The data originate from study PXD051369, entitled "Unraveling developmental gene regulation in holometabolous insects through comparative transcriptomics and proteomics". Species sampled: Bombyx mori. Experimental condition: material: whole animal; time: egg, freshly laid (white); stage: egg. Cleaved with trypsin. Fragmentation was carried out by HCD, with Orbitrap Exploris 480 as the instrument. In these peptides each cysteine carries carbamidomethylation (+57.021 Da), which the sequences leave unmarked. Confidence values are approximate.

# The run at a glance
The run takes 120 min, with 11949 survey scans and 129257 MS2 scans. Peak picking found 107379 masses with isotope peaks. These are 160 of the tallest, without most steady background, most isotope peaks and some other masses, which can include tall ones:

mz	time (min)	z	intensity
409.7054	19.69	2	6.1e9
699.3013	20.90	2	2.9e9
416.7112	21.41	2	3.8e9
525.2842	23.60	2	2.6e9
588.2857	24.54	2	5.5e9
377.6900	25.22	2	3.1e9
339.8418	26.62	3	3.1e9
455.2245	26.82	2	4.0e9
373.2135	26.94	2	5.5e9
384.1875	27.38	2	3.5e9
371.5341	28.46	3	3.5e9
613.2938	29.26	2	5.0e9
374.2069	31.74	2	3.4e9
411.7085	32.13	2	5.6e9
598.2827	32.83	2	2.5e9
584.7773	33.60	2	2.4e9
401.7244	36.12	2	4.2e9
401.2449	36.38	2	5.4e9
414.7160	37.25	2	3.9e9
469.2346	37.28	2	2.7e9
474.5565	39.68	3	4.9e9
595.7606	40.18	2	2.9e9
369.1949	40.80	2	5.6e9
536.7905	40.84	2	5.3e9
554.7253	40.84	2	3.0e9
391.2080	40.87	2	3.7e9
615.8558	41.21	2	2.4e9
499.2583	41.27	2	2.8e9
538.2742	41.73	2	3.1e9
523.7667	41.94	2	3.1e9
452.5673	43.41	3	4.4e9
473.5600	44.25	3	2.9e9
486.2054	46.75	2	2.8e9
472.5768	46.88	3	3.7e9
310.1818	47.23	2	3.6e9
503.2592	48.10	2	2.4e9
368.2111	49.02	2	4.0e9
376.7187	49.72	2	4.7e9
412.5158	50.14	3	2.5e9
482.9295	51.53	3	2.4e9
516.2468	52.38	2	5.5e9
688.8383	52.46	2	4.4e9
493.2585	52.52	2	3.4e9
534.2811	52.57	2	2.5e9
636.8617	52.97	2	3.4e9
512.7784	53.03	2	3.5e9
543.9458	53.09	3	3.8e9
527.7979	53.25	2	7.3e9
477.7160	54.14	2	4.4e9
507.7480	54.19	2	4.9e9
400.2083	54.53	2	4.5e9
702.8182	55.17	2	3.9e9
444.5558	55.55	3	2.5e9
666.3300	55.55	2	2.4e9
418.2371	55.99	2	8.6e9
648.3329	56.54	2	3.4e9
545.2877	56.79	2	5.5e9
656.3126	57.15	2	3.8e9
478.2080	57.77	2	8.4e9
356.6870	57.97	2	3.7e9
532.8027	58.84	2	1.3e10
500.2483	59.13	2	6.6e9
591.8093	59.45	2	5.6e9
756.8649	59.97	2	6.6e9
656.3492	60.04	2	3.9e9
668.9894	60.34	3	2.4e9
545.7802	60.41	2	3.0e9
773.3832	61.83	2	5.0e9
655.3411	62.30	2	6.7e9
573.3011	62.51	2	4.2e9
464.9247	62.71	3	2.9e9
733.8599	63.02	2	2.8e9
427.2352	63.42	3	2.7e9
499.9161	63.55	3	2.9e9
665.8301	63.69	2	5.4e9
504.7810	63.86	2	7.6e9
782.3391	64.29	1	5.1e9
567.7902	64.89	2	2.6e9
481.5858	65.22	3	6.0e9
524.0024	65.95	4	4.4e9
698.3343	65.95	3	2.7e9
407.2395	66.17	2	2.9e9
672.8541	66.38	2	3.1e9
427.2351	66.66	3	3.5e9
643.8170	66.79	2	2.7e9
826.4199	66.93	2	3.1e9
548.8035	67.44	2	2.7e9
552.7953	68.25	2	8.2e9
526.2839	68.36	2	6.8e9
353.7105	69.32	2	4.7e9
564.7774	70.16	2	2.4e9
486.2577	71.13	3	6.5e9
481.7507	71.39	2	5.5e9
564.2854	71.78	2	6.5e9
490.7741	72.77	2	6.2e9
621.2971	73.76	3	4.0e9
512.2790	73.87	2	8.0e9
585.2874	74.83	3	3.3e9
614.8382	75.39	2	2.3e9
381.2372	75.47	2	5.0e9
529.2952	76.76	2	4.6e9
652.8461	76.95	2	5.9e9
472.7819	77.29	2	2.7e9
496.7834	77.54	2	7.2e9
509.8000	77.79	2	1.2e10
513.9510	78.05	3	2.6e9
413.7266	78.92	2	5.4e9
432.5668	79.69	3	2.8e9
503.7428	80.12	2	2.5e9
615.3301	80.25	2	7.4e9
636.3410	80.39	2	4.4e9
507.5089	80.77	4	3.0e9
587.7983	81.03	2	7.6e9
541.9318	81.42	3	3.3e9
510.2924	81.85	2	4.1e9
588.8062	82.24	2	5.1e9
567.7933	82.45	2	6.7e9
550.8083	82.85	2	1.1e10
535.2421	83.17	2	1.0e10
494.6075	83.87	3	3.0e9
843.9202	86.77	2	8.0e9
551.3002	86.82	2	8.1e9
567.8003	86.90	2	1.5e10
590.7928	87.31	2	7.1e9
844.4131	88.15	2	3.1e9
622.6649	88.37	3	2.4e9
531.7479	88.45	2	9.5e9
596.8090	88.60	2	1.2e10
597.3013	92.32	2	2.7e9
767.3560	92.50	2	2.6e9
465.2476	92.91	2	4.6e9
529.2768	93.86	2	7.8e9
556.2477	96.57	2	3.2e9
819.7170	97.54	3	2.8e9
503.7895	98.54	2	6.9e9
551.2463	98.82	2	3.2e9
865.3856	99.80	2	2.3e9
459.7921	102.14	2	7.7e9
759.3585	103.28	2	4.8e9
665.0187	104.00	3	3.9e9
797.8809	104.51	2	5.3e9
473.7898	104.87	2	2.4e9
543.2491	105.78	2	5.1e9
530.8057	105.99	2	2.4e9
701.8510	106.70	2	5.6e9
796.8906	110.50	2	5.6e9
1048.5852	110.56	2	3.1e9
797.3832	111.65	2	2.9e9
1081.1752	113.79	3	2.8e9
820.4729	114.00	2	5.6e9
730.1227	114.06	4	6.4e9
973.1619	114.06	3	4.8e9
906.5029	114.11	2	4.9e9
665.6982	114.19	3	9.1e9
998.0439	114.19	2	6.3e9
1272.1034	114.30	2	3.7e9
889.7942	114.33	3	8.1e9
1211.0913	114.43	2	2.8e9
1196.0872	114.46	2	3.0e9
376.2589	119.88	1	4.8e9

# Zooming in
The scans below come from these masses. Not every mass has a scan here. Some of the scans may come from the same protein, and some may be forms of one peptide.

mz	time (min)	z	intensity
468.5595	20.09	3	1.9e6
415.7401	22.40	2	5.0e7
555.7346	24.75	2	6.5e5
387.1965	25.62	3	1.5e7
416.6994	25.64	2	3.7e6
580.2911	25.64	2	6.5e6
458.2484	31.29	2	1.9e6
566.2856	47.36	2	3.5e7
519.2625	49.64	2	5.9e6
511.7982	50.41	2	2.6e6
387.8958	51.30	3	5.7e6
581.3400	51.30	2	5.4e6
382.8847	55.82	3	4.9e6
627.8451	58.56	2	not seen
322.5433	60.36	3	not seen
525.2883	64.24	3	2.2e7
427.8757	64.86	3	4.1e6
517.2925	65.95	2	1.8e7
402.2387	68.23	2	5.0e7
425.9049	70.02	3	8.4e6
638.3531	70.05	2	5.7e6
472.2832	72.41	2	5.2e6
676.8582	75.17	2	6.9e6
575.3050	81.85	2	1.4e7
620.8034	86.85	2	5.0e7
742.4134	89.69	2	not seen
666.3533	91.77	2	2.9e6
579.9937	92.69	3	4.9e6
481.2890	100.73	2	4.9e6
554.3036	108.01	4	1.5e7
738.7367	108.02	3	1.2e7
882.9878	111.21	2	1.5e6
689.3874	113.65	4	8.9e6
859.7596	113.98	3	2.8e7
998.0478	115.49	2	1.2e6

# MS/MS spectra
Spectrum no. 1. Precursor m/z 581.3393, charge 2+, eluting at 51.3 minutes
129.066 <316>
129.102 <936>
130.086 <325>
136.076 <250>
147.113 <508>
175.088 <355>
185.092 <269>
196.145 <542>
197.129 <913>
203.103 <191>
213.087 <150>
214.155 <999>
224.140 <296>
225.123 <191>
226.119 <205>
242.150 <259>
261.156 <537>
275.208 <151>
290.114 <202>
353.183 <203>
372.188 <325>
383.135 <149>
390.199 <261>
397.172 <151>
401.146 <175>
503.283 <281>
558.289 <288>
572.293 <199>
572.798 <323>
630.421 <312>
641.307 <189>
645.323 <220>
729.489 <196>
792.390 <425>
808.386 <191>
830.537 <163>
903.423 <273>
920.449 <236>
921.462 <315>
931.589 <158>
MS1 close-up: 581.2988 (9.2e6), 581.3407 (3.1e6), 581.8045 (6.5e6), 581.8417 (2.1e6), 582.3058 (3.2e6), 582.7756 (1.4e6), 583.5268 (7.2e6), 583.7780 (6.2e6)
Fragment annotation:
mz,ion
147.113,y1 +K
275.208,y2 +K
630.421,y5 +LEL
729.489,y6 +V
830.537,y7 +T
931.589,y8 +T
129.102,y1-H2O
130.086,y1-NH3
213.087,b2-H2O
203.103,a2
Best hit: ETTTVLELKK - almost certain

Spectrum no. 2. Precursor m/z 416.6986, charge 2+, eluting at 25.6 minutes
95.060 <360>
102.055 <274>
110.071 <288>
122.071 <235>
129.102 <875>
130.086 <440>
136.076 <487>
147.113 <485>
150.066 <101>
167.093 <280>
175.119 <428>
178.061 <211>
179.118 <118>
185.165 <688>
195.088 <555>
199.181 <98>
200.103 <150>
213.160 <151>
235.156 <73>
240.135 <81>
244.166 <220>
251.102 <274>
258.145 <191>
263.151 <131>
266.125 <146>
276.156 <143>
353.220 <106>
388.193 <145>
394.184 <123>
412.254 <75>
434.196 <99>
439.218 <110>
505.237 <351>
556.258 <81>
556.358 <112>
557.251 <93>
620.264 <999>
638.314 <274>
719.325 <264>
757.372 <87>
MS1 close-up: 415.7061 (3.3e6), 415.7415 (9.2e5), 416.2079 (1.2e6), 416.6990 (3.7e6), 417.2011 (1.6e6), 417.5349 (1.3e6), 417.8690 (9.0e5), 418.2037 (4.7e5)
Fragment annotation:
mz,ion
147.113,y1 +K
276.156,y2 +E
439.218,y3 +Y
638.314,y5 +AQ
388.193,y6(2+) +H
195.088,b2 +GH
266.125,b3 +A
394.184,b4 +Q
557.251,b5 +Y
129.102,y1-H2O
130.086,y1-NH3
258.145,y2-H2O
757.372,y6-H2O
167.093,a2
102.055,Imm-E
110.071,Imm-H
136.076,Imm-Y
Best hit: GHAQYEK - highly likely

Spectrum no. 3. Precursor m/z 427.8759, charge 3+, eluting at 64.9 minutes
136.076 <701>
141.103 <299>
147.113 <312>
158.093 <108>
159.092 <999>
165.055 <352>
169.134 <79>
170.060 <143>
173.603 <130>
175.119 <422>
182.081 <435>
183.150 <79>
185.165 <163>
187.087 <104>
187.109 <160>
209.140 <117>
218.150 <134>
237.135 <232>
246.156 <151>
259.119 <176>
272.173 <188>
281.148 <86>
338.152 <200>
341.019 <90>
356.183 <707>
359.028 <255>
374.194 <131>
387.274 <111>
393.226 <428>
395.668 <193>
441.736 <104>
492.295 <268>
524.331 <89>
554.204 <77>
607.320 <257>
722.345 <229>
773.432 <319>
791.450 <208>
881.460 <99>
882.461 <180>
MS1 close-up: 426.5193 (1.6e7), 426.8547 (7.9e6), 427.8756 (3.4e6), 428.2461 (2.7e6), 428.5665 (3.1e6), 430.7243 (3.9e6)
Fragment annotation:
mz,ion
175.119,y1 +R
246.156,y2 +A
393.226,y3 +F
492.295,y4 +V
607.320,y5 +D
722.345,y6 +D
237.135,b2 +HV
374.194,b3 +H
338.152,b5(2+) +WD
395.668,b6(2+) +D
158.093,y1-NH3
356.183,b3-H2O
209.140,a2
554.204,int HWDD
159.092,Imm-W
Best hit: HVHWDDVFAR - almost certain

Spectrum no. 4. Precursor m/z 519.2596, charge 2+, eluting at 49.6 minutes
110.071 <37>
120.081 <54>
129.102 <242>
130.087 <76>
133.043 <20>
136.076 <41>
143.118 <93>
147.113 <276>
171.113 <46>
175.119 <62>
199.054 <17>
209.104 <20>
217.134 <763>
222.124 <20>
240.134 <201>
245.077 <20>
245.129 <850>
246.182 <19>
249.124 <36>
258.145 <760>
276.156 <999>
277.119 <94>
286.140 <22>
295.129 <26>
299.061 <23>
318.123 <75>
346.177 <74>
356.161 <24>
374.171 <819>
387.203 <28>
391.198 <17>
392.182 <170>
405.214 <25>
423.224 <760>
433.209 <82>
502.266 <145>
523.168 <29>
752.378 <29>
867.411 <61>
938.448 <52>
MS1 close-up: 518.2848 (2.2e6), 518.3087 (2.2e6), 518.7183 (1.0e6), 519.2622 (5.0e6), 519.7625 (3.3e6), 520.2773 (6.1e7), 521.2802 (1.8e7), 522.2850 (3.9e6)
Fragment annotation:
mz,ion
147.113,y1 +K
246.182,y2 +V
752.378,y6
867.411,y7 +D
938.448,y8 +A
171.113,b2 +VA
286.140,b3 +D
129.102,y1-H2O
130.087,y1-NH3
143.118,a2
258.145,a3
523.168,int DYDE
136.076,Imm-Y
Best hit: VADYDEVVK - almost certain

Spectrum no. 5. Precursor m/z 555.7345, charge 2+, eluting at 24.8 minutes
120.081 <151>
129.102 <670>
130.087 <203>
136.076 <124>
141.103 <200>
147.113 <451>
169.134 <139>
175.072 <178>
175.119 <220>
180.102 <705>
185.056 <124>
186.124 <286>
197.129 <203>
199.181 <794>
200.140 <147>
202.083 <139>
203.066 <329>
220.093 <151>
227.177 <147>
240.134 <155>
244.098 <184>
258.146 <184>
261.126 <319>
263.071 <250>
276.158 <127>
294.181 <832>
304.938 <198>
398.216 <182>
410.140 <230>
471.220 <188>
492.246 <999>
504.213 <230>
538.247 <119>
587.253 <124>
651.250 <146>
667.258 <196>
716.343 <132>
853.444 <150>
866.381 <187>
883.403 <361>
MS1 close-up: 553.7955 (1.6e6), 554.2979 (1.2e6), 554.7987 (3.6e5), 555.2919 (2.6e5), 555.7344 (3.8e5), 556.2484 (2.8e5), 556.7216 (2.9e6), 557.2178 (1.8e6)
Fragment annotation:
mz,ion
147.113,y1 +K
276.158,y2 +E
667.258,y5 +M(ox)ED
203.066,b2 +DS
129.102,y1-H2O
130.087,y1-NH3
258.146,y2-H2O
716.343,y6-CH4SO
185.056,b2-H2O
175.072,a2
Best hit: DSQLM(ox)EDEK - almost certain

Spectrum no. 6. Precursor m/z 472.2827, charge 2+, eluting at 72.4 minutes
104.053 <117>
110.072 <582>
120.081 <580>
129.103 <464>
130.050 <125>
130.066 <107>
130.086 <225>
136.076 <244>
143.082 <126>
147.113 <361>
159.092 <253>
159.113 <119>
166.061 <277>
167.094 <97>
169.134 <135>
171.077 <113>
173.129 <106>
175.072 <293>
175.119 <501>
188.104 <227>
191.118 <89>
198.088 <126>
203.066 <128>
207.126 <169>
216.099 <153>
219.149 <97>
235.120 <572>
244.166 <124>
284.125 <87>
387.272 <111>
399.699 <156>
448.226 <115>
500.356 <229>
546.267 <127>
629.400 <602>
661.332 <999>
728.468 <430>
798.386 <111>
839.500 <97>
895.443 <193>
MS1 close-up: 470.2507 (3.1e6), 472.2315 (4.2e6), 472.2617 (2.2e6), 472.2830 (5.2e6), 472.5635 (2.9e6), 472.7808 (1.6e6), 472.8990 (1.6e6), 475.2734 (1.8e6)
Fragment annotation:
mz,ion
175.119,y1 +R
387.272,y3 +VL
500.356,y4 +L
629.400,y5 +E
728.468,y6 +V
216.099,b2 +NT
198.088,b2-H2O
188.104,a2
Best hit: NTVELVLR - almost certain

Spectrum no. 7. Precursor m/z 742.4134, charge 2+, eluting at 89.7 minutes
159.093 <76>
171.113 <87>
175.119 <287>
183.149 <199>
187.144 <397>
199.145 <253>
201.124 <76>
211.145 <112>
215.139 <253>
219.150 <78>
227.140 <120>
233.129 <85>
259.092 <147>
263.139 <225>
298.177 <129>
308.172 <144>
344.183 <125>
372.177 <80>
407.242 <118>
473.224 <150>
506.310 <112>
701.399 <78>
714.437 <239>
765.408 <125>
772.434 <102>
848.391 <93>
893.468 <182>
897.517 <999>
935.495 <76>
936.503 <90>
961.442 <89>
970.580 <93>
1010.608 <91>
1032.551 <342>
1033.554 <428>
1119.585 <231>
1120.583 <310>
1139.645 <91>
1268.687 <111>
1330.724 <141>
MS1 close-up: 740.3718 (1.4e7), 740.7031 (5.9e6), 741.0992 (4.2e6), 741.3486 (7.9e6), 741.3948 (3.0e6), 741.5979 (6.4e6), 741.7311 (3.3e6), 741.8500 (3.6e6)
Fragment annotation:
mz,ion
175.119,y1 +R
701.399,y6
897.517,y8 +PV
1010.608,y9 +L
1139.645,y10 +E
1268.687,y11 +E
215.139,b2 +TL
344.183,b3 +E
473.224,b4 +E
187.144,a2
372.177,int LEE
Best hit: TLEELPVAVQEVR as its M+1 isotope - almost certain

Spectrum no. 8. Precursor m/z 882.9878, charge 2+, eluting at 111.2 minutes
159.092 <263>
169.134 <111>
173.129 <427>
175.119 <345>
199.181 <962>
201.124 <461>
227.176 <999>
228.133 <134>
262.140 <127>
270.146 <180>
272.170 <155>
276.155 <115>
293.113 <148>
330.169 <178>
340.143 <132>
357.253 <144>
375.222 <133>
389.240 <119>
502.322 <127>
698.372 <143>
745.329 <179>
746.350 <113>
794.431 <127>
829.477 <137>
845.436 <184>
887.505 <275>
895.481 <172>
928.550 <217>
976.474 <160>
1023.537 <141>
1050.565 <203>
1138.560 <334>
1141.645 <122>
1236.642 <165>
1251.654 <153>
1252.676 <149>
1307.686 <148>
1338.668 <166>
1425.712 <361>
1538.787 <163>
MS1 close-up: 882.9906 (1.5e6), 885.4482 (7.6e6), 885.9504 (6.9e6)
Fragment annotation:
mz,ion
276.155,y2 +EK
389.240,y3 +L
502.322,y4 +L
794.431,y6 +YE
895.481,y7 +T
1023.537,y8 +Q
1138.560,y9 +D
1251.654,y10 +L
1338.668,y11 +S
1425.712,y12 +S
1538.787,y13 +L
227.176,b2 +LL
199.181,a2
173.129,int LS-CO
201.124,int LS
293.113,int YE
Best hit: LLLSSLDQTYELLEK - almost certain

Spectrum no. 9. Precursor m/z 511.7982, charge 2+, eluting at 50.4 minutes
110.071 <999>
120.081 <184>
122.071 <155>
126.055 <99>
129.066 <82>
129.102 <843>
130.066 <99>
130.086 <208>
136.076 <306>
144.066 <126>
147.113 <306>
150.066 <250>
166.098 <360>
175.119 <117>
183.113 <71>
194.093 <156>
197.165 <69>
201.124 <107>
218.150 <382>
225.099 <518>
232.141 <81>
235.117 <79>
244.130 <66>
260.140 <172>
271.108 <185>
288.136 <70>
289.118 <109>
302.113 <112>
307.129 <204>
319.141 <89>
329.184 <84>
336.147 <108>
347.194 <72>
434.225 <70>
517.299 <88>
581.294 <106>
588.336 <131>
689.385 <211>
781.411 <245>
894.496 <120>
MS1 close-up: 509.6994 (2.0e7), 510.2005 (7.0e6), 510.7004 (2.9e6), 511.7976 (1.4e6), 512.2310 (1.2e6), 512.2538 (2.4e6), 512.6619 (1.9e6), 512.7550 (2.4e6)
Fragment annotation:
mz,ion
147.113,y1 +K
218.150,y2 +A
434.225,y4 +TD
581.294,y5 +F
781.411,y7 +TV
894.496,y8 +L
129.102,y1-H2O
130.086,y1-NH3
201.124,y2-NH3
120.081,Imm-F
Best hit: KLTVFTDAK - almost certain

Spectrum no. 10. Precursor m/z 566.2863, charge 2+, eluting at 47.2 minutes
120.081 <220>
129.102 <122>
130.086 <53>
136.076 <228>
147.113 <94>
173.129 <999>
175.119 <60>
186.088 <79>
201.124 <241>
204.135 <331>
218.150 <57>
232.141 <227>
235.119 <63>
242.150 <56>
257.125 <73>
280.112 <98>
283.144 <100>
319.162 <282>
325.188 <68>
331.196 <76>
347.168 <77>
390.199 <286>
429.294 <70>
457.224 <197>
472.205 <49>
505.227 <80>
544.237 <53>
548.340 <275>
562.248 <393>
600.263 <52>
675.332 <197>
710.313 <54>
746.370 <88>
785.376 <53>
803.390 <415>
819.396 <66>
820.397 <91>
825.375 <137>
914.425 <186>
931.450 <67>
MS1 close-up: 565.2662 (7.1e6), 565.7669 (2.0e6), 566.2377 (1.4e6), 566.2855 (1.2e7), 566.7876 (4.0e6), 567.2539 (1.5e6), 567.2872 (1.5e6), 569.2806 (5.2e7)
Fragment annotation: no assignments
Best hit: not identified

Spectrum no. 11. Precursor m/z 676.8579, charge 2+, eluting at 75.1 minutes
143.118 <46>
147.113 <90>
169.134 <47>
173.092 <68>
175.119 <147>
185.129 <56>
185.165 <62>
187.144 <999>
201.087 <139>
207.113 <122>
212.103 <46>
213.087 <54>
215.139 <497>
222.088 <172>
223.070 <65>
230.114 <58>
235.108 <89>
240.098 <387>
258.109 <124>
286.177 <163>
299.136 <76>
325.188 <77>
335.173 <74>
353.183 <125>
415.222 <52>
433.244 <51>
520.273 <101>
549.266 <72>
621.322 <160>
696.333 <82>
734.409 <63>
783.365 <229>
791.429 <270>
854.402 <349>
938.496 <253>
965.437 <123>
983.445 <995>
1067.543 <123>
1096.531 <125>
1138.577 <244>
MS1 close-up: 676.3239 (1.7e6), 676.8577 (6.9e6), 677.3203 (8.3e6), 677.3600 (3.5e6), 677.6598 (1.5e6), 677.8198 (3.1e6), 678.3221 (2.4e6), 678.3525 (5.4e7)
Fragment annotation:
mz,ion
147.113,y1 +K
433.244,y4 +NTA
520.273,y5 +S
621.322,y6 +T
734.409,y7 +L
791.429,y8 +G
938.496,y9 +F
1067.543,y10 +E
1138.577,y11 +A
215.139,b2 +TL
286.177,b3 +A
415.222,b4 +E
187.144,a2
173.092,int TA
185.129,int LA
201.087,int AE
Best hit: TLAEFGLTSNTAK - almost certain

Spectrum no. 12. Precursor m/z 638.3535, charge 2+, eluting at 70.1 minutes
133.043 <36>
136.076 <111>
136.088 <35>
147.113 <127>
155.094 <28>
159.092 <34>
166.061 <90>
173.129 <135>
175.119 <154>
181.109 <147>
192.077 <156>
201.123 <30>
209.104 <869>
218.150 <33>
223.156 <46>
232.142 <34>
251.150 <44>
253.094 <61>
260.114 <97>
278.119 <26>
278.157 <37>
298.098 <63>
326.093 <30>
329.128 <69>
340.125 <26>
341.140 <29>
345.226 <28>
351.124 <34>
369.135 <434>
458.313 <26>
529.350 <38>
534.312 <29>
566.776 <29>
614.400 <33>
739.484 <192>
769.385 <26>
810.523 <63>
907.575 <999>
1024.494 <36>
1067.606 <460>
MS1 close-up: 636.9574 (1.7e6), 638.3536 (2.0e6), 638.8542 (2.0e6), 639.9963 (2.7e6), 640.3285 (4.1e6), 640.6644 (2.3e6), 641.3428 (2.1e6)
Fragment annotation:
mz,ion
175.119,y1 +R
529.350,y5
739.484,y7 +PI
810.523,y8 +A
907.575,y9 +P
1067.606,y10 +C
534.312,y10(2+)
209.104,b2 +AH
369.135,b3 +C
351.124,b3-H2O
181.109,a2
341.140,a3
298.098,int HC
329.128,int CPA
133.043,Imm-C(cam)
Best hit: AHCPAPIGLALR - almost certain

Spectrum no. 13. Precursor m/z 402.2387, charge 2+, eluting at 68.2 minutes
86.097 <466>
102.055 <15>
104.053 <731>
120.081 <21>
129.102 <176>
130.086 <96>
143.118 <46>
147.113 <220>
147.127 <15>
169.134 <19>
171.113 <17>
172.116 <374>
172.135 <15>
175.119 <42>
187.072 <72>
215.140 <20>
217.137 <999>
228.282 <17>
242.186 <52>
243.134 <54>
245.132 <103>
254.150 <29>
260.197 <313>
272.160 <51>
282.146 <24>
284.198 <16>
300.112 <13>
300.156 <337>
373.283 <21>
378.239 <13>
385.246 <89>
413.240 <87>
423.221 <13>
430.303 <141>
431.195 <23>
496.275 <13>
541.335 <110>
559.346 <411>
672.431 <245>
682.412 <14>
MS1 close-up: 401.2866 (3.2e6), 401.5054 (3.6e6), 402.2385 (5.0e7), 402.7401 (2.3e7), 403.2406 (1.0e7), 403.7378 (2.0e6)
Fragment annotation:
mz,ion
147.113,y1 +K
260.197,y2 +L
373.283,y3 +I
430.303,y4 +G
559.346,y5 +E
672.431,y6 +I
245.132,b2 +MI
431.195,b4 +EG
129.102,y1-H2O
130.086,y1-NH3
242.186,y2-H2O
541.335,y5-H2O
217.137,a2
143.118,int GI-CO
171.113,int GI
187.072,int EG
215.140,int IE-CO
243.134,int IE
282.146,int IEG-H2O
284.198,int GIL
300.156,int IEG
413.240,int IEGI
86.097,Imm-L/I
102.055,Imm-E
104.053,Imm-M
Best hit: MIEGILK - almost certain

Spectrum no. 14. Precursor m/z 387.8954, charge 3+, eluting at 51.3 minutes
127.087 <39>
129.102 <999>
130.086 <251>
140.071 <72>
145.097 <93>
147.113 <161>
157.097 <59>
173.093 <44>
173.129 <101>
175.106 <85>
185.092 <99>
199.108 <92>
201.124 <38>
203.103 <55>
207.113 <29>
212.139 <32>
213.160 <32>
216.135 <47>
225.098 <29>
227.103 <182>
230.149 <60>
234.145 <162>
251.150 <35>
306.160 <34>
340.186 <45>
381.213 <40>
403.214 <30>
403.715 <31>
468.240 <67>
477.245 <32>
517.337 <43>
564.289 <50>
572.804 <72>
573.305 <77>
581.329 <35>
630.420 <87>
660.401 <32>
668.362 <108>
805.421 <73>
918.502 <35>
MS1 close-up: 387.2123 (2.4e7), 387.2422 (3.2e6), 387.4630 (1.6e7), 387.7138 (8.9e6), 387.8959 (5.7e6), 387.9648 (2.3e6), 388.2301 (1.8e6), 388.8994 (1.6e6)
Fragment annotation:
mz,ion
147.113,y1 +K
517.337,y4 +ELK
630.420,y5 +L
129.102,y1-H2O
130.086,y1-NH3
203.103,a2
Best hit: ETTTVLELKK - highly likely

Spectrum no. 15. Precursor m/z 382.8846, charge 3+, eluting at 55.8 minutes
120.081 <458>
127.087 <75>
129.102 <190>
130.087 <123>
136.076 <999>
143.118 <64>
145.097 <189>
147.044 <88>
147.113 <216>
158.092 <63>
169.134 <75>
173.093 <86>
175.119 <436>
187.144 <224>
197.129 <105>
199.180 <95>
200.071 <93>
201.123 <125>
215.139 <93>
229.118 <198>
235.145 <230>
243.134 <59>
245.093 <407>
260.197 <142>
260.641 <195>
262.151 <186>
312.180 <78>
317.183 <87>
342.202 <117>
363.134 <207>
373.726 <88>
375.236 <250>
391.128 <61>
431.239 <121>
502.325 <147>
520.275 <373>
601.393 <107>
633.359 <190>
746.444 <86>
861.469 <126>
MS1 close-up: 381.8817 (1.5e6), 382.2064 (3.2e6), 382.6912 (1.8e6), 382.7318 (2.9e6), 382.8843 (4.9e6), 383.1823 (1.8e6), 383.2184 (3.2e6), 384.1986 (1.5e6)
Fragment annotation:
mz,ion
175.119,y1 +R
312.180,y2 +H
520.275,y4 +HA
260.641,y4(2+)
633.359,y5 +L
317.183,y5(2+)
746.444,y6 +L
373.726,y6(2+)
861.469,y7 +D
431.239,y7(2+)
173.093,b2 +AT
158.092,y1-NH3
145.097,a2
342.202,int LDL
Best hit: ATLDLLHAHR - almost certain

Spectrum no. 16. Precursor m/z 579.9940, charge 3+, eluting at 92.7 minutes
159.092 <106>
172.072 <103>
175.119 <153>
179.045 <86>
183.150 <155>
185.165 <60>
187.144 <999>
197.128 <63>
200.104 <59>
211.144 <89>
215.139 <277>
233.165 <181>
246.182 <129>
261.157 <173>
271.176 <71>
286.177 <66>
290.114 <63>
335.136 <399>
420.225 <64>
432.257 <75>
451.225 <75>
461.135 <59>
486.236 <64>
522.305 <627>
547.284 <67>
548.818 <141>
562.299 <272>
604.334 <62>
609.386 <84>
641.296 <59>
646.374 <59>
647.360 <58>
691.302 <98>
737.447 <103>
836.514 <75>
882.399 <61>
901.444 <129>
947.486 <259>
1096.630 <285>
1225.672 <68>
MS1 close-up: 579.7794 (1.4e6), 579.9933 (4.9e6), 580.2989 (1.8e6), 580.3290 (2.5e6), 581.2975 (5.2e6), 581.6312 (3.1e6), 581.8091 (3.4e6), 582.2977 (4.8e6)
Fragment annotation:
mz,ion
175.119,y1 +R
609.386,y5
737.447,y6 +Q
836.514,y7 +V
1096.630,y9 +PY
548.818,y9(2+)
1225.672,y10 +E
215.139,b2 +TL
286.177,b3 +A
271.176,y2-NH3
604.334,y10-H2O(2+)
197.128,b2-H2O
187.144,a2
200.104,int AAG
Best hit: TLAAGVEPYVQHALLR - almost certain

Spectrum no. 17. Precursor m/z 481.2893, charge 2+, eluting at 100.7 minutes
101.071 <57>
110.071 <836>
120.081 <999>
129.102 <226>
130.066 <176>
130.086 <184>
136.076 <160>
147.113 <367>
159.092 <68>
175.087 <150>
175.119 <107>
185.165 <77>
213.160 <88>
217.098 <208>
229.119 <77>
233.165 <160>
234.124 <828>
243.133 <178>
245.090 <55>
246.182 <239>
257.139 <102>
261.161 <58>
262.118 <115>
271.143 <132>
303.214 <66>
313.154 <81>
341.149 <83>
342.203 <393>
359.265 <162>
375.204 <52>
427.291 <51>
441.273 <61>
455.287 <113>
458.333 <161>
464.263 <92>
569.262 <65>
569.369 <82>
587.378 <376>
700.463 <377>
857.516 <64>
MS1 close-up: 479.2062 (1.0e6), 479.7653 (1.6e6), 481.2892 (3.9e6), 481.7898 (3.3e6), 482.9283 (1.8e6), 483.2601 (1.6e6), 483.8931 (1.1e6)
Fragment annotation:
mz,ion
147.113,y1 +K
246.182,y2 +V
359.265,y3 +L
458.333,y4 +V
587.378,y5 +E
700.463,y6 +L
262.118,b2 +NF
375.204,b3 +L
129.102,y1-H2O
130.086,y1-NH3
569.369,y5-H2O
245.090,b2-NH3
234.124,a2
185.165,int VL-CO
213.160,int VL
229.119,int EV
233.165,int FL-CO
243.133,int LE
261.161,int FL
342.203,int LEV
441.273,int EVLV
455.287,int LEVL
120.081,Imm-F
Best hit: NFLEVLVK - almost certain

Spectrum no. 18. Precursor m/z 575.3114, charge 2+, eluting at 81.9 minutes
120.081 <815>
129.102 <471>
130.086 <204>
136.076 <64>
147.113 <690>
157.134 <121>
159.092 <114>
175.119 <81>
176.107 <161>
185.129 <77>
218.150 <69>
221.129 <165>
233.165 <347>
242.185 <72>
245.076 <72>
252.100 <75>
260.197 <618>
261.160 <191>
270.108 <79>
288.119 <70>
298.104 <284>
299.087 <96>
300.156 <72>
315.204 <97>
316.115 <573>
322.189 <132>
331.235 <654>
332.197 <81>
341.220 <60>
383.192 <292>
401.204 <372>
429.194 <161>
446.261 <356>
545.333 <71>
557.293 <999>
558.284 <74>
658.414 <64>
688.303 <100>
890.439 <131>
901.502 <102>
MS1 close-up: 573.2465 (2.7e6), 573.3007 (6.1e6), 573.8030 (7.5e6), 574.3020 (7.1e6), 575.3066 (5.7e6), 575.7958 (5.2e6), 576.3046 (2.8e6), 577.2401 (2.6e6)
Fragment annotation:
mz,ion
147.113,y1 +K
218.150,y2 +A
545.333,y5 +LDV
658.414,y6 +L
901.502,y8 +DQ
129.102,y1-H2O
130.086,y1-NH3
221.129,a2
120.081,Imm-F
Best hit: FTDQLLDVAK - almost certain

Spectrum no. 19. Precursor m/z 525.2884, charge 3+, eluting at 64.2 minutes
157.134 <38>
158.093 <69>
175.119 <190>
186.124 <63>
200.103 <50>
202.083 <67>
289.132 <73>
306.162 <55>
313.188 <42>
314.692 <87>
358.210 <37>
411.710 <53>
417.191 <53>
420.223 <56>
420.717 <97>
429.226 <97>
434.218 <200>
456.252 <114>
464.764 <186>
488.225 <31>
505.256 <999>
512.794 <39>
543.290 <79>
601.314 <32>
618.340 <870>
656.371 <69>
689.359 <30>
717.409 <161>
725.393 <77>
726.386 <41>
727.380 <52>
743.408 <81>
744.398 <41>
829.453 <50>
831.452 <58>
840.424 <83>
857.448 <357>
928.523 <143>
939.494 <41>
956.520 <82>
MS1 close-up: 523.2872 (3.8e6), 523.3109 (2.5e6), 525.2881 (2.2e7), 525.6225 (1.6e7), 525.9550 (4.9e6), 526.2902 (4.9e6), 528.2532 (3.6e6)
Fragment annotation:
mz,ion
175.119,y1 +R
306.162,y2 +M
434.218,y3 +Q
505.256,y4 +A
618.340,y5 +L
717.409,y6 +V
831.452,y7 +N
543.290,b4
656.371,b5 +L
743.408,b6 +S
857.448,b7 +N
429.226,b7(2+)
956.520,b8 +V
158.093,y1-NH3
289.132,y2-NH3
417.191,y3-NH3
488.225,y4-NH3
601.314,y5-NH3
725.393,b6-H2O
726.386,b6-NH3
840.424,b7-NH3
420.223,b7-H2O(2+)
420.717,b7-NH3(2+)
939.494,b8-NH3
829.453,a7
928.523,a8
200.103,int AQ
202.083,int SN
313.188,int LAQ
Best hit: KREELSNVLAQMR - almost certain

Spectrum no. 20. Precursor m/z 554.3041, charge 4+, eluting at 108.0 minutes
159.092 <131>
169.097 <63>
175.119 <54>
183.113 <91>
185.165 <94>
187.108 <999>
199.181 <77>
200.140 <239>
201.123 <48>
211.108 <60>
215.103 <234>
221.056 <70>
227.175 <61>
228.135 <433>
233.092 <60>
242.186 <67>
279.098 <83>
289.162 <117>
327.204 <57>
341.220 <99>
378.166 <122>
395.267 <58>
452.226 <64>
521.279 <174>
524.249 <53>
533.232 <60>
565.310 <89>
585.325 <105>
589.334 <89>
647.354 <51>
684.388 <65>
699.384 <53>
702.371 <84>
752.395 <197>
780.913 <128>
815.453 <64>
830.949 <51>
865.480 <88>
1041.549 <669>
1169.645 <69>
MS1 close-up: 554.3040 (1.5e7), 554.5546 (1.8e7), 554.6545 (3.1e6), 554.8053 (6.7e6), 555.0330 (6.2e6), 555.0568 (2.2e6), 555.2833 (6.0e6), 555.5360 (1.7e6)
Fragment annotation:
mz,ion
175.119,y1 +R
452.226,y3 +NY
565.310,y4 +I
702.371,y5 +H
815.453,y6 +L
1041.549,y8 +PE
521.279,y8(2+)
1169.645,y9 +K
585.325,y9(2+)
699.384,y11(2+) +DI
780.913,y12(2+) +Y
215.103,b2 +DV
187.108,a2
200.140,int LN-CO
228.135,int LN
242.186,int IK
279.098,int YD
327.204,int VLN
341.220,int LNL
378.166,int VYD
Best hit: DVLNLVYDIKPELHINYR - almost certain

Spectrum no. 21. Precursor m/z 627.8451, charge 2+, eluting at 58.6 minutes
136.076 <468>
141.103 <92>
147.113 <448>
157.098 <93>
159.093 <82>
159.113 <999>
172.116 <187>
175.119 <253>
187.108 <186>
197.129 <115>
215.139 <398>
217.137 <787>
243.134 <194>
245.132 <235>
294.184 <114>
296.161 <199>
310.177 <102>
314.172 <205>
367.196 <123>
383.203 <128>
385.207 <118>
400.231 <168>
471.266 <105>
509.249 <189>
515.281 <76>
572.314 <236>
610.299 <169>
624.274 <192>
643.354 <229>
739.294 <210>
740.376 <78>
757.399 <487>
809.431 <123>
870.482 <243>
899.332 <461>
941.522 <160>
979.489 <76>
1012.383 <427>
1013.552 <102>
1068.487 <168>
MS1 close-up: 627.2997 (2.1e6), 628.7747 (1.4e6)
Fragment annotation:
mz,ion
175.119,y1 +R
400.231,y3 +PQ
471.266,y4 +A
572.314,y5 +T
643.354,y6 +A
757.399,y7 +N
870.482,y8 +L
941.522,y9 +A
243.134,b2 +EL
314.172,b3 +A
385.207,b4 +A
383.203,y3-NH3
740.376,y7-NH3
296.161,b3-H2O
367.196,b4-H2O
215.139,a2
Best hit: ELAALNATAPQR - almost certain

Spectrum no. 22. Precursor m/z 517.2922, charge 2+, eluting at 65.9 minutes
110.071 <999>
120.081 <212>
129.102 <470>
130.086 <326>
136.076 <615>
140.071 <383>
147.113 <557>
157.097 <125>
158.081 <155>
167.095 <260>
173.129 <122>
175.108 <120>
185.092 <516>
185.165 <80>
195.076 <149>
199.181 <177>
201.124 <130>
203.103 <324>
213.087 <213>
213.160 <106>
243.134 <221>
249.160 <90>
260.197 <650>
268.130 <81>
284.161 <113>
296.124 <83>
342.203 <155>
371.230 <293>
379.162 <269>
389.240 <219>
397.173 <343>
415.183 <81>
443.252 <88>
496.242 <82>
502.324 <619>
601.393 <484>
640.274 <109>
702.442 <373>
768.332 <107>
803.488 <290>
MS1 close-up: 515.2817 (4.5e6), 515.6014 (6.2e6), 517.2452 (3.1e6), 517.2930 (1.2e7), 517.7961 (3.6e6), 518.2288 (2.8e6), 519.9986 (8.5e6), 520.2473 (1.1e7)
Compared with scan 1, the neutral mass is about 128.09 Da lighter. Recurring here: scan 1's y1. Shifted by that mass: scan 1's y5 to 502.324 (y4 here), y6 to 601.393 (y5 here), y7 to 702.442 (y6 here), y8 to 803.488 (y7 here).
Fragment annotation:
mz,ion
147.113,y1 +K
260.197,y2 +L
389.240,y3 +E
502.324,y4 +L
601.393,y5 +V
702.442,y6 +T
803.488,y7 +T
129.102,y1-H2O
130.086,y1-NH3
371.230,y3-H2O
213.087,b2-H2O
415.183,b4-H2O
203.103,a2
173.129,int TV-CO
185.165,int VL-CO
201.124,int TV
213.160,int VL
243.134,int LE
342.203,int VLE
443.252,int TVLE
Best hit: ETTTVLELK - almost certain

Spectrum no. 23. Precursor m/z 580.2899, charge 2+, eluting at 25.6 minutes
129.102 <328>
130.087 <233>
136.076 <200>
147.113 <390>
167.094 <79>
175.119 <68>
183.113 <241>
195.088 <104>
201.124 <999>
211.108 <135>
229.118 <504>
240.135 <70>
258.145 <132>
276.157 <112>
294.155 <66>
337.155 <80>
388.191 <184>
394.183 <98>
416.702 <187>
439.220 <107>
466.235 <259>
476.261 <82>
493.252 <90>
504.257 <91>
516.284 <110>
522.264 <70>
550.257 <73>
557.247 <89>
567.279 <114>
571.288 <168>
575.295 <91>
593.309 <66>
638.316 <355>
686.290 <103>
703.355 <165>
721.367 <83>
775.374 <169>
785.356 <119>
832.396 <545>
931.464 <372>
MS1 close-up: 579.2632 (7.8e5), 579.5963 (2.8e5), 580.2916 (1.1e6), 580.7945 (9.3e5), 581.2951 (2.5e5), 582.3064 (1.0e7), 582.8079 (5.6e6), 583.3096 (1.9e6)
Relative to scan 2, the neutral mass is about 327.18 Da heavier. The two peak together, so the shorter may have broken off the longer in the ion source. The peaks in common include that scan's y1, y2, y3, y5 and y6(2+). Shifted by that mass: that scan's b2 to 522.264 (b5 here), b3 to 593.309 (b6 here), b4 to 721.367 (b7 here).
Fragment annotation:
mz,ion
147.113,y1 +K
276.157,y2 +E
439.220,y3 +Y
567.279,y4 +Q
638.316,y5 +A
775.374,y6 +H
388.191,y6(2+)
832.396,y7 +G
416.702,y7(2+)
931.464,y8 +V
466.235,y8(2+)
229.118,b2 +EV
522.264,b5 +VGH
593.309,b6 +A
721.367,b7 +Q
129.102,y1-H2O
130.087,y1-NH3
258.145,y2-H2O
550.257,y4-NH3
211.108,b2-H2O
504.257,b5-H2O
575.295,b6-H2O
703.355,b7-H2O
201.124,a2
571.288,p-H2O(2+)
167.094,int GH-CO
195.088,int GH
294.155,int VGH
394.183,int GHAQ
136.076,Imm-Y
Best hit: EVVGHAQYEK - almost certain

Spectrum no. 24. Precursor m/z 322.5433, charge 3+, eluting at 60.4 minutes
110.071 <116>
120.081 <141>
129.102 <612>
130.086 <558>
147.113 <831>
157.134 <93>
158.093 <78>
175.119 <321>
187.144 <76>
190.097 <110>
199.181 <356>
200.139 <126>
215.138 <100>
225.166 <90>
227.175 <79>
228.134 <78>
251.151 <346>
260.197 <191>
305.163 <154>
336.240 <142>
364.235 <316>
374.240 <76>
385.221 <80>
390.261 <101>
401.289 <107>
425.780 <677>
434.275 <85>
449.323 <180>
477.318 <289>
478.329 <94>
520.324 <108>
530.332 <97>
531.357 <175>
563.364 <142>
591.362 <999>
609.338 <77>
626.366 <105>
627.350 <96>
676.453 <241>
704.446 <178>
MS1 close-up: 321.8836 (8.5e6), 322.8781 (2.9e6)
Fragment annotation:
mz,ion
147.113,y1 +K
385.221,y3 +HT
626.366,y5 +QL
227.175,b2 +IL
129.102,y1-H2O
130.086,y1-NH3
609.338,y5-NH3
199.181,a2
110.071,Imm-H
Best hit: ILLQLHTK - about even

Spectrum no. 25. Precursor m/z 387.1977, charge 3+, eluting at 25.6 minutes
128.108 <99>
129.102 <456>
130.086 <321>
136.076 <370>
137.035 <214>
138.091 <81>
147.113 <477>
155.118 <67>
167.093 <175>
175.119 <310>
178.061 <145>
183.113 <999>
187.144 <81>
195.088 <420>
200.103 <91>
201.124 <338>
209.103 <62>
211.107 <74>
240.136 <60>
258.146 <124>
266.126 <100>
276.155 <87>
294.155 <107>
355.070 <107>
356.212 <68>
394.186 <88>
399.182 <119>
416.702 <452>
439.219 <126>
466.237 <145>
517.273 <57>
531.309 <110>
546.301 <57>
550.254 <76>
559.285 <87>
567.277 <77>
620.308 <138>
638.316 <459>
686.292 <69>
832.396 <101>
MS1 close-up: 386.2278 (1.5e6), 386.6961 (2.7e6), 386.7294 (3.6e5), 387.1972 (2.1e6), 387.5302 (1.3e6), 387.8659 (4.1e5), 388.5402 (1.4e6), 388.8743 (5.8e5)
The same neutral mass as scan 23, in a different charge state and at about the same time. Recurring here: that scan's y1, y2, y3, y4, y5, y7, y7(2+) and y8(2+).
Fragment annotation:
mz,ion
147.113,y1 +K
276.155,y2 +E
439.219,y3 +Y
567.277,y4 +Q
638.316,y5 +A
832.396,y7 +GH
416.702,y7(2+)
466.237,y8(2+) +V
129.102,y1-H2O
130.086,y1-NH3
258.146,y2-H2O
550.254,y4-NH3
620.308,y5-H2O
211.107,b2-H2O
201.124,a2
167.093,int GH-CO
195.088,int GH
200.103,int AQ
209.103,int HA
266.126,int GHA
294.155,int VGH
394.186,int GHAQ
136.076,Imm-Y
Best hit: EVVGHAQYEK - almost certain

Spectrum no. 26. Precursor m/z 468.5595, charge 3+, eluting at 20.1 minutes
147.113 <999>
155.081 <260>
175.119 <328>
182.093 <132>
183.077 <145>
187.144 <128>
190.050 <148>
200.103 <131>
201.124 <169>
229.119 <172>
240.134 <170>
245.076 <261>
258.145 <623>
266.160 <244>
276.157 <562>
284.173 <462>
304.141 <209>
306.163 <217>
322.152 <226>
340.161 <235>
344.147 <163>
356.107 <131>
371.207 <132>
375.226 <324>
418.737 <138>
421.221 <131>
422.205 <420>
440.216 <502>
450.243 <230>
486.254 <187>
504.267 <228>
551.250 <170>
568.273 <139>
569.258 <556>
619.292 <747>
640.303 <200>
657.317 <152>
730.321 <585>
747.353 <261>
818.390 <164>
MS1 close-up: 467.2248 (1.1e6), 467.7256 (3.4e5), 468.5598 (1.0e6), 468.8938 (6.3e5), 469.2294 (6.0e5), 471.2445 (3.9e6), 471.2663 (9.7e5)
Fragment annotation:
mz,ion
147.113,y1 +K
276.157,y2 +E
375.226,y3 +V
504.267,y4 +E
619.292,y5 +D
747.353,y6 +Q
818.390,y7 +A
200.103,b2 +QA
657.317,b6
258.145,y2-H2O
486.254,y4-H2O
730.321,y6-NH3
182.093,b2-H2O
183.077,b2-NH3
440.216,b4-NH3
568.273,b5-H2O
569.258,b5-NH3
640.303,b6-NH3
201.124,int EV-CO
229.119,int EV
245.076,int DE
344.147,int DEV
Best hit: QAKEEAQDEVEK - almost certain

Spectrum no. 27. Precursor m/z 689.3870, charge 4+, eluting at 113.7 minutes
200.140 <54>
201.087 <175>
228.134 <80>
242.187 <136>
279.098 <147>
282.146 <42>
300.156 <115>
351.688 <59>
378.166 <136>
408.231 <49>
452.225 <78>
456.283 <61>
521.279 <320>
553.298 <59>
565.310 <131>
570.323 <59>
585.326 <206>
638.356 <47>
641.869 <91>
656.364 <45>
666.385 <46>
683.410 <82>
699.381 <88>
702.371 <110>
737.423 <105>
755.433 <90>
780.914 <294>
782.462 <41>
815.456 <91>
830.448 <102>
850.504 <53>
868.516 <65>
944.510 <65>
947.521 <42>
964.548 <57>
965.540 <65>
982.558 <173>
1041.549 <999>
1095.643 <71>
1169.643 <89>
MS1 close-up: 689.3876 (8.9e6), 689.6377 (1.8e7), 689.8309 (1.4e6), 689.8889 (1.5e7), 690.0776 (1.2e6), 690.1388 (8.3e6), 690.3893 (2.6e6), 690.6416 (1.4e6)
Compared with scan 20, this peptide measures about 540.33 Da heavier. Shared peaks include that scan's y5, y6, y8, y8(2+), y9, y9(2+), y11(2+) and y12(2+). Shifted by that mass: scan 20's b2 to 755.433 (b7 here).
Fragment annotation:
mz,ion
452.225,y3 +NYR
565.310,y4 +I
702.371,y5 +H
351.688,y5(2+)
815.456,y6 +L
408.231,y6(2+)
1041.549,y8 +PE
521.279,y8(2+)
1169.643,y9 +K
585.326,y9(2+)
641.869,y10(2+) +I
699.381,y11(2+) +D
780.914,y12(2+) +Y
830.448,y13(2+) +V
201.087,b2 +EA
300.156,b3 +V
656.364,b6 +IKD
755.433,b7 +V
868.516,b8 +L
982.558,b9 +N
1095.643,b10 +L
282.146,b3-H2O
638.356,b6-H2O
737.423,b7-H2O
850.504,b8-H2O
964.548,b9-H2O
965.540,b9-NH3
200.140,int LN-CO
228.134,int LN
242.187,int IK
279.098,int YD
378.166,int VYD
456.283,int VIKD
Best hit: EAVIKDVLNLVYDIKPELHINYR - almost certain

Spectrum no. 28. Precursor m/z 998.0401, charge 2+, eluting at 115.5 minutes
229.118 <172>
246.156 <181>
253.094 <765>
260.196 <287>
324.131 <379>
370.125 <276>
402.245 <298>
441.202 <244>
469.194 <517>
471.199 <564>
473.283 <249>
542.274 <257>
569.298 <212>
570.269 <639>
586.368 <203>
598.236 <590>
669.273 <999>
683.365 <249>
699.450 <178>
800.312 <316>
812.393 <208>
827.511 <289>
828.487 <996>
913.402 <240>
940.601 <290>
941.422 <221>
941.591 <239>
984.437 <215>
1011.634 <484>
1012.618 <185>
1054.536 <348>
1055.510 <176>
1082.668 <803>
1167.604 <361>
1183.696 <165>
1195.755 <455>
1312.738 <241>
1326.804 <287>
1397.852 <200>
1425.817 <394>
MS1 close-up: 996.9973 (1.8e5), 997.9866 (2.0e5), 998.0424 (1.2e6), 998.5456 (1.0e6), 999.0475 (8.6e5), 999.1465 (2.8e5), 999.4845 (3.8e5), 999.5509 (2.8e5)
Fragment annotation:
mz,ion
246.156,y2 +AR
402.245,y4 +GV
473.283,y5 +A
586.368,y6 +L
699.450,y7 +L
827.511,y8 +Q
940.601,y9 +L
1011.634,y10 +A
1082.668,y11 +A
1195.755,y12 +I
1326.804,y13 +M
370.125,b3 +Q(-nh3)EE
469.194,b4 +V
598.236,b5 +E
669.273,b6 +A
800.312,b7 +M
913.402,b8 +I
984.437,b9 +A
441.202,a4
229.118,int EV
Best hit: Q(-nh3)EEVEAMIAALQLLAGVAR - less likely

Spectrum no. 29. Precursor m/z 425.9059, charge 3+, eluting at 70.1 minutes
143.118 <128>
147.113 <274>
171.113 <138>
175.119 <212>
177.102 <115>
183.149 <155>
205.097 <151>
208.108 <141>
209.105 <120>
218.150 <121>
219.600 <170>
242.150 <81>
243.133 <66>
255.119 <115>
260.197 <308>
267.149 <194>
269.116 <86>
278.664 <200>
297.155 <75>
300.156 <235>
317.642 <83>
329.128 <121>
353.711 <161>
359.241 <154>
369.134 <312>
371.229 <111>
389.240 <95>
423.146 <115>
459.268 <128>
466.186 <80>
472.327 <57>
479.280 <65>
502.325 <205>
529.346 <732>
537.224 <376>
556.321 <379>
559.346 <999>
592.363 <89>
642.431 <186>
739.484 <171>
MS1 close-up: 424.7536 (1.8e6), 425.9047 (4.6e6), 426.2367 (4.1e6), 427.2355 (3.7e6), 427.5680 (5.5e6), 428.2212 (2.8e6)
The same neutral mass as scan 12, at another charge and at about the same time. The peaks in common include that scan's b2, b3, y1, y5 and y7.
Fragment annotation:
mz,ion
175.119,y1 +R
359.241,y3 +AL
472.327,y4 +L
529.346,y5 +G
642.431,y6 +I
739.484,y7 +P
209.105,b2 +AH
369.134,b3 +C
466.186,b4 +P
537.224,b5 +A
269.116,b5(2+)
317.642,b6(2+) +P
242.150,int GLA
329.128,int CPA
Best hit: AHCPAPIGLALR - almost certain

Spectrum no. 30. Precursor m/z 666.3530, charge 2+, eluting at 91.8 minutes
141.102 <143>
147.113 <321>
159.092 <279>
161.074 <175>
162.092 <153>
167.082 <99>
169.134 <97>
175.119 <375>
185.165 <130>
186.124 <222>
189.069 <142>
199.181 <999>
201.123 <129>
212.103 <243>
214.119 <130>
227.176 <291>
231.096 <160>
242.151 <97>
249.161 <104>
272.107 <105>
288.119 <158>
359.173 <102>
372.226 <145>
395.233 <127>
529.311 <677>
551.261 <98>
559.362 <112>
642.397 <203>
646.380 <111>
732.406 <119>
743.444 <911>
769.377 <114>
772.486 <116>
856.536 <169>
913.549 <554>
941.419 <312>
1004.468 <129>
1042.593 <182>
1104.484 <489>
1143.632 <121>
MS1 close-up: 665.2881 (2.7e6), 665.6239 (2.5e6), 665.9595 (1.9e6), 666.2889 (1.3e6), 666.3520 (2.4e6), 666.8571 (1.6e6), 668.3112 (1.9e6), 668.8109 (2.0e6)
Fragment annotation:
mz,ion
175.119,y1 +R
529.311,y5
642.397,y6 +L
743.444,y7 +T
372.226,y7(2+)
856.536,y8 +I
913.549,y9 +G
1042.593,y10 +E
1143.632,y11 +T
189.069,b2 +GM
272.107,b3-H2O
161.074,a2
201.123,int SI
231.096,int TE
288.119,int TEG
Best hit: GMTEGITLPSIGR - almost certain

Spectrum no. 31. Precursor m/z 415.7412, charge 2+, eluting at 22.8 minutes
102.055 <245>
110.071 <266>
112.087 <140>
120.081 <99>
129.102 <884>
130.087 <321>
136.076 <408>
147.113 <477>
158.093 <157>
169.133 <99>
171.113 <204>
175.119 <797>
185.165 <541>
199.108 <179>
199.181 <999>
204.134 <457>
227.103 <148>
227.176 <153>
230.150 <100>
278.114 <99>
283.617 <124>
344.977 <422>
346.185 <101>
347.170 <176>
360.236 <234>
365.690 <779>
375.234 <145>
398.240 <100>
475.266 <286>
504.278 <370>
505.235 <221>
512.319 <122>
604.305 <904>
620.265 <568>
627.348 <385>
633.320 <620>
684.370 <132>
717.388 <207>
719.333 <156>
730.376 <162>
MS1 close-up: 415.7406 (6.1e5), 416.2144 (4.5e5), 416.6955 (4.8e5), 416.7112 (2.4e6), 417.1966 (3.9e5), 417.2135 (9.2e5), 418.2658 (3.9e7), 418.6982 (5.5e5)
Fragment annotation:
mz,ion
147.113,y1 +K
204.134,y2 +G
604.305,y5 +REN(deam)
717.388,y6 +L
227.176,b2 +LL
512.319,b4 +RE
627.348,b5 +N(deam)
684.370,b6 +G
129.102,y1-H2O
130.087,y1-NH3
199.181,a2
102.055,Imm-E
112.087,Imm-R-NH3
Best hit: LLREN(deam)GK - about even; or ILREN(deam)GK - about even
Leucine and isoleucine cannot be told apart here.

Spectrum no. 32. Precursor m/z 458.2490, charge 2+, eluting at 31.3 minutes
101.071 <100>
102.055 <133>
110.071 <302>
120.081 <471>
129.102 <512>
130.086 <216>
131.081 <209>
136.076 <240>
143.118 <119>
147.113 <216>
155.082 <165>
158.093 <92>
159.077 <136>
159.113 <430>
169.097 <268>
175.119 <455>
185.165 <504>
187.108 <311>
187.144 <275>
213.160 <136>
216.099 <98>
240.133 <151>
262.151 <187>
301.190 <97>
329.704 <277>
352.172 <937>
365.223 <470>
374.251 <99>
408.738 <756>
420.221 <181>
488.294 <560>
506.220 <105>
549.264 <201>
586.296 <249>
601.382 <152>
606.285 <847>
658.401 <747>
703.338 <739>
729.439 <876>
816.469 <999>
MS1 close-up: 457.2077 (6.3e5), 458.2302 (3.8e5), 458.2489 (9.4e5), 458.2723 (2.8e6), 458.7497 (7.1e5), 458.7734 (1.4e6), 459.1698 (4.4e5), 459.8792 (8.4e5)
Fragment annotation:
mz,ion
175.119,y1 +R
420.221,y4 +SSA
549.264,y5 +E
606.285,y6 +G
703.338,y7 +P
352.172,y7(2+)
213.160,b2 +LV
158.093,y1-NH3
185.165,a2
102.055,Imm-E
Best hit: LVPGESSAR - almost certain

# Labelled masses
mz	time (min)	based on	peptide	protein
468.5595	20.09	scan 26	QAKEEAQDEVEK	V-type proton ATPase subunit G (Q2F5J4)
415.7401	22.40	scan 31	LLREN(deam)GK (I or L uncertain)	ER membrane protein complex subunit 3 (A0A8R2ARE6)
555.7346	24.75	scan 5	DSQLM(ox)EDEK	Elongin-B (A0A8R2AK94)
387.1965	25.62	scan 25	EVVGHAQYEK	RpL36
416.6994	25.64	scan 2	GHAQYEK	RpL36
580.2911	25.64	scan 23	EVVGHAQYEK	RpL36
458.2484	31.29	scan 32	LVPGESSAR	Nuclear pore complex protein Nup205 (A0A8R2M2J1)
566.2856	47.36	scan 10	unassigned	-
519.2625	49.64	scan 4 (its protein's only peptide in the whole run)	VADYDEVVK	Rhodanese domain-containing protein (A0A8R1WN73) (rests on one peptide)
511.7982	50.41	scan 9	KLTVFTDAK	Elongin-B (A0A8R2AK94)
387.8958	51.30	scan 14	ETTTVLELKK	Elongin-B (A0A8R2AK94)
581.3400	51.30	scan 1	ETTTVLELKK	Elongin-B (A0A8R2AK94)
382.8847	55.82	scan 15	ATLDLLHAHR	Nuclear pore complex protein Nup205 (A0A8R2M2J1)
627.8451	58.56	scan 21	ELAALNATAPQR	Nuclear pore complex protein Nup205 (A0A8R2M2J1)
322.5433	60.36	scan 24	ILLQLHTK (uncertain)	Nuclear pore complex protein Nup205 (A0A8R2M2J1), if the peptide is right
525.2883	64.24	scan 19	KREELSNVLAQMR	RpL36
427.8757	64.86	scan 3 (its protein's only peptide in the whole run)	HVHWDDVFAR	Ribosomal protein S6 kinase (A0A8R2QY97) (rests on one peptide)
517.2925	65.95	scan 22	ETTTVLELK	Elongin-B (A0A8R2AK94)
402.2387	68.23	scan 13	MIEGILK	Elongin-B (A0A8R2AK94)
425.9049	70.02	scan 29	AHCPAPIGLALR	Elongin-B (A0A8R2AK94)
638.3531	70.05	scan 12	AHCPAPIGLALR	Elongin-B (A0A8R2AK94)
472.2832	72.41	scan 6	NTVELVLR	Nuclear pore complex protein Nup205 (A0A8R2M2J1)
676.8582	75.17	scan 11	TLAEFGLTSNTAK	Elongin-B (A0A8R2AK94)
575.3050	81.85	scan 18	FTDQLLDVAK	Nuclear pore complex protein Nup205 (A0A8R2M2J1)
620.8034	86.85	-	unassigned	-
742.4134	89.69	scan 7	TLEELPVAVQEVR as its M+1 isotope	Nuclear pore complex protein Nup205 (A0A8R2M2J1)
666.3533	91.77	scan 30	GMTEGITLPSIGR	Nuclear pore complex protein Nup205 (A0A8R2M2J1)
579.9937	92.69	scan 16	TLAAGVEPYVQHALLR	Nuclear pore complex protein Nup205 (A0A8R2M2J1)
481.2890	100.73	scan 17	NFLEVLVK	Nuclear pore complex protein Nup205 (A0A8R2M2J1)
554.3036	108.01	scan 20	DVLNLVYDIKPELHINYR	V-type proton ATPase subunit G (Q2F5J4)
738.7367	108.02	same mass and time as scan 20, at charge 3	DVLNLVYDIKPELHINYR	V-type proton ATPase subunit G (Q2F5J4)
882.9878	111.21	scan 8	LLLSSLDQTYELLEK	Nuclear pore complex protein Nup205 (A0A8R2M2J1)
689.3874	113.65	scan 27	EAVIKDVLNLVYDIKPELHINYR	V-type proton ATPase subunit G (Q2F5J4)
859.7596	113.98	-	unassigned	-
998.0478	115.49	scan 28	Q(-nh3)EEVEAMIAALQLLAGVAR (only a guess)	Nuclear pore complex protein Nup205 (A0A8R2M2J1), if the peptide is right

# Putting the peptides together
- Scans 1, 5, 9, 11, 12, 13, 14, 22 and 29: 7 peptides of Elongin-B (A0A8R2AK94). These scans cover residues 11-36 and 48-81 of its 119 residues.
- Scans 2, 19, 23 and 25: 3 peptides of Large ribosomal subunit protein eL36 (RpL36, Q5UAQ2). These scans cover residues 56-65 and 96-108 of its 119 residues.
- Scans 6, 7, 8, 15, 16, 17, 18, 21, 30 and 32: 10 peptides of Nuclear pore complex protein Nup205 (A0A8R2M2J1). These scans cover residues 72-84, 198-207, 693-708, 779-793, 1111-1123, 1165-1176, 1569-1576, 1731-1739, 1823-1832 and 1840-1847 of its 1858 residues. Scans 24 and 28 may belong here too.
- Scans 20, 26 and 27: 3 peptides of V-type proton ATPase subunit G (692985, Q2F5J4). These scans cover residues 35-46 and 93-115 of its 117 residues.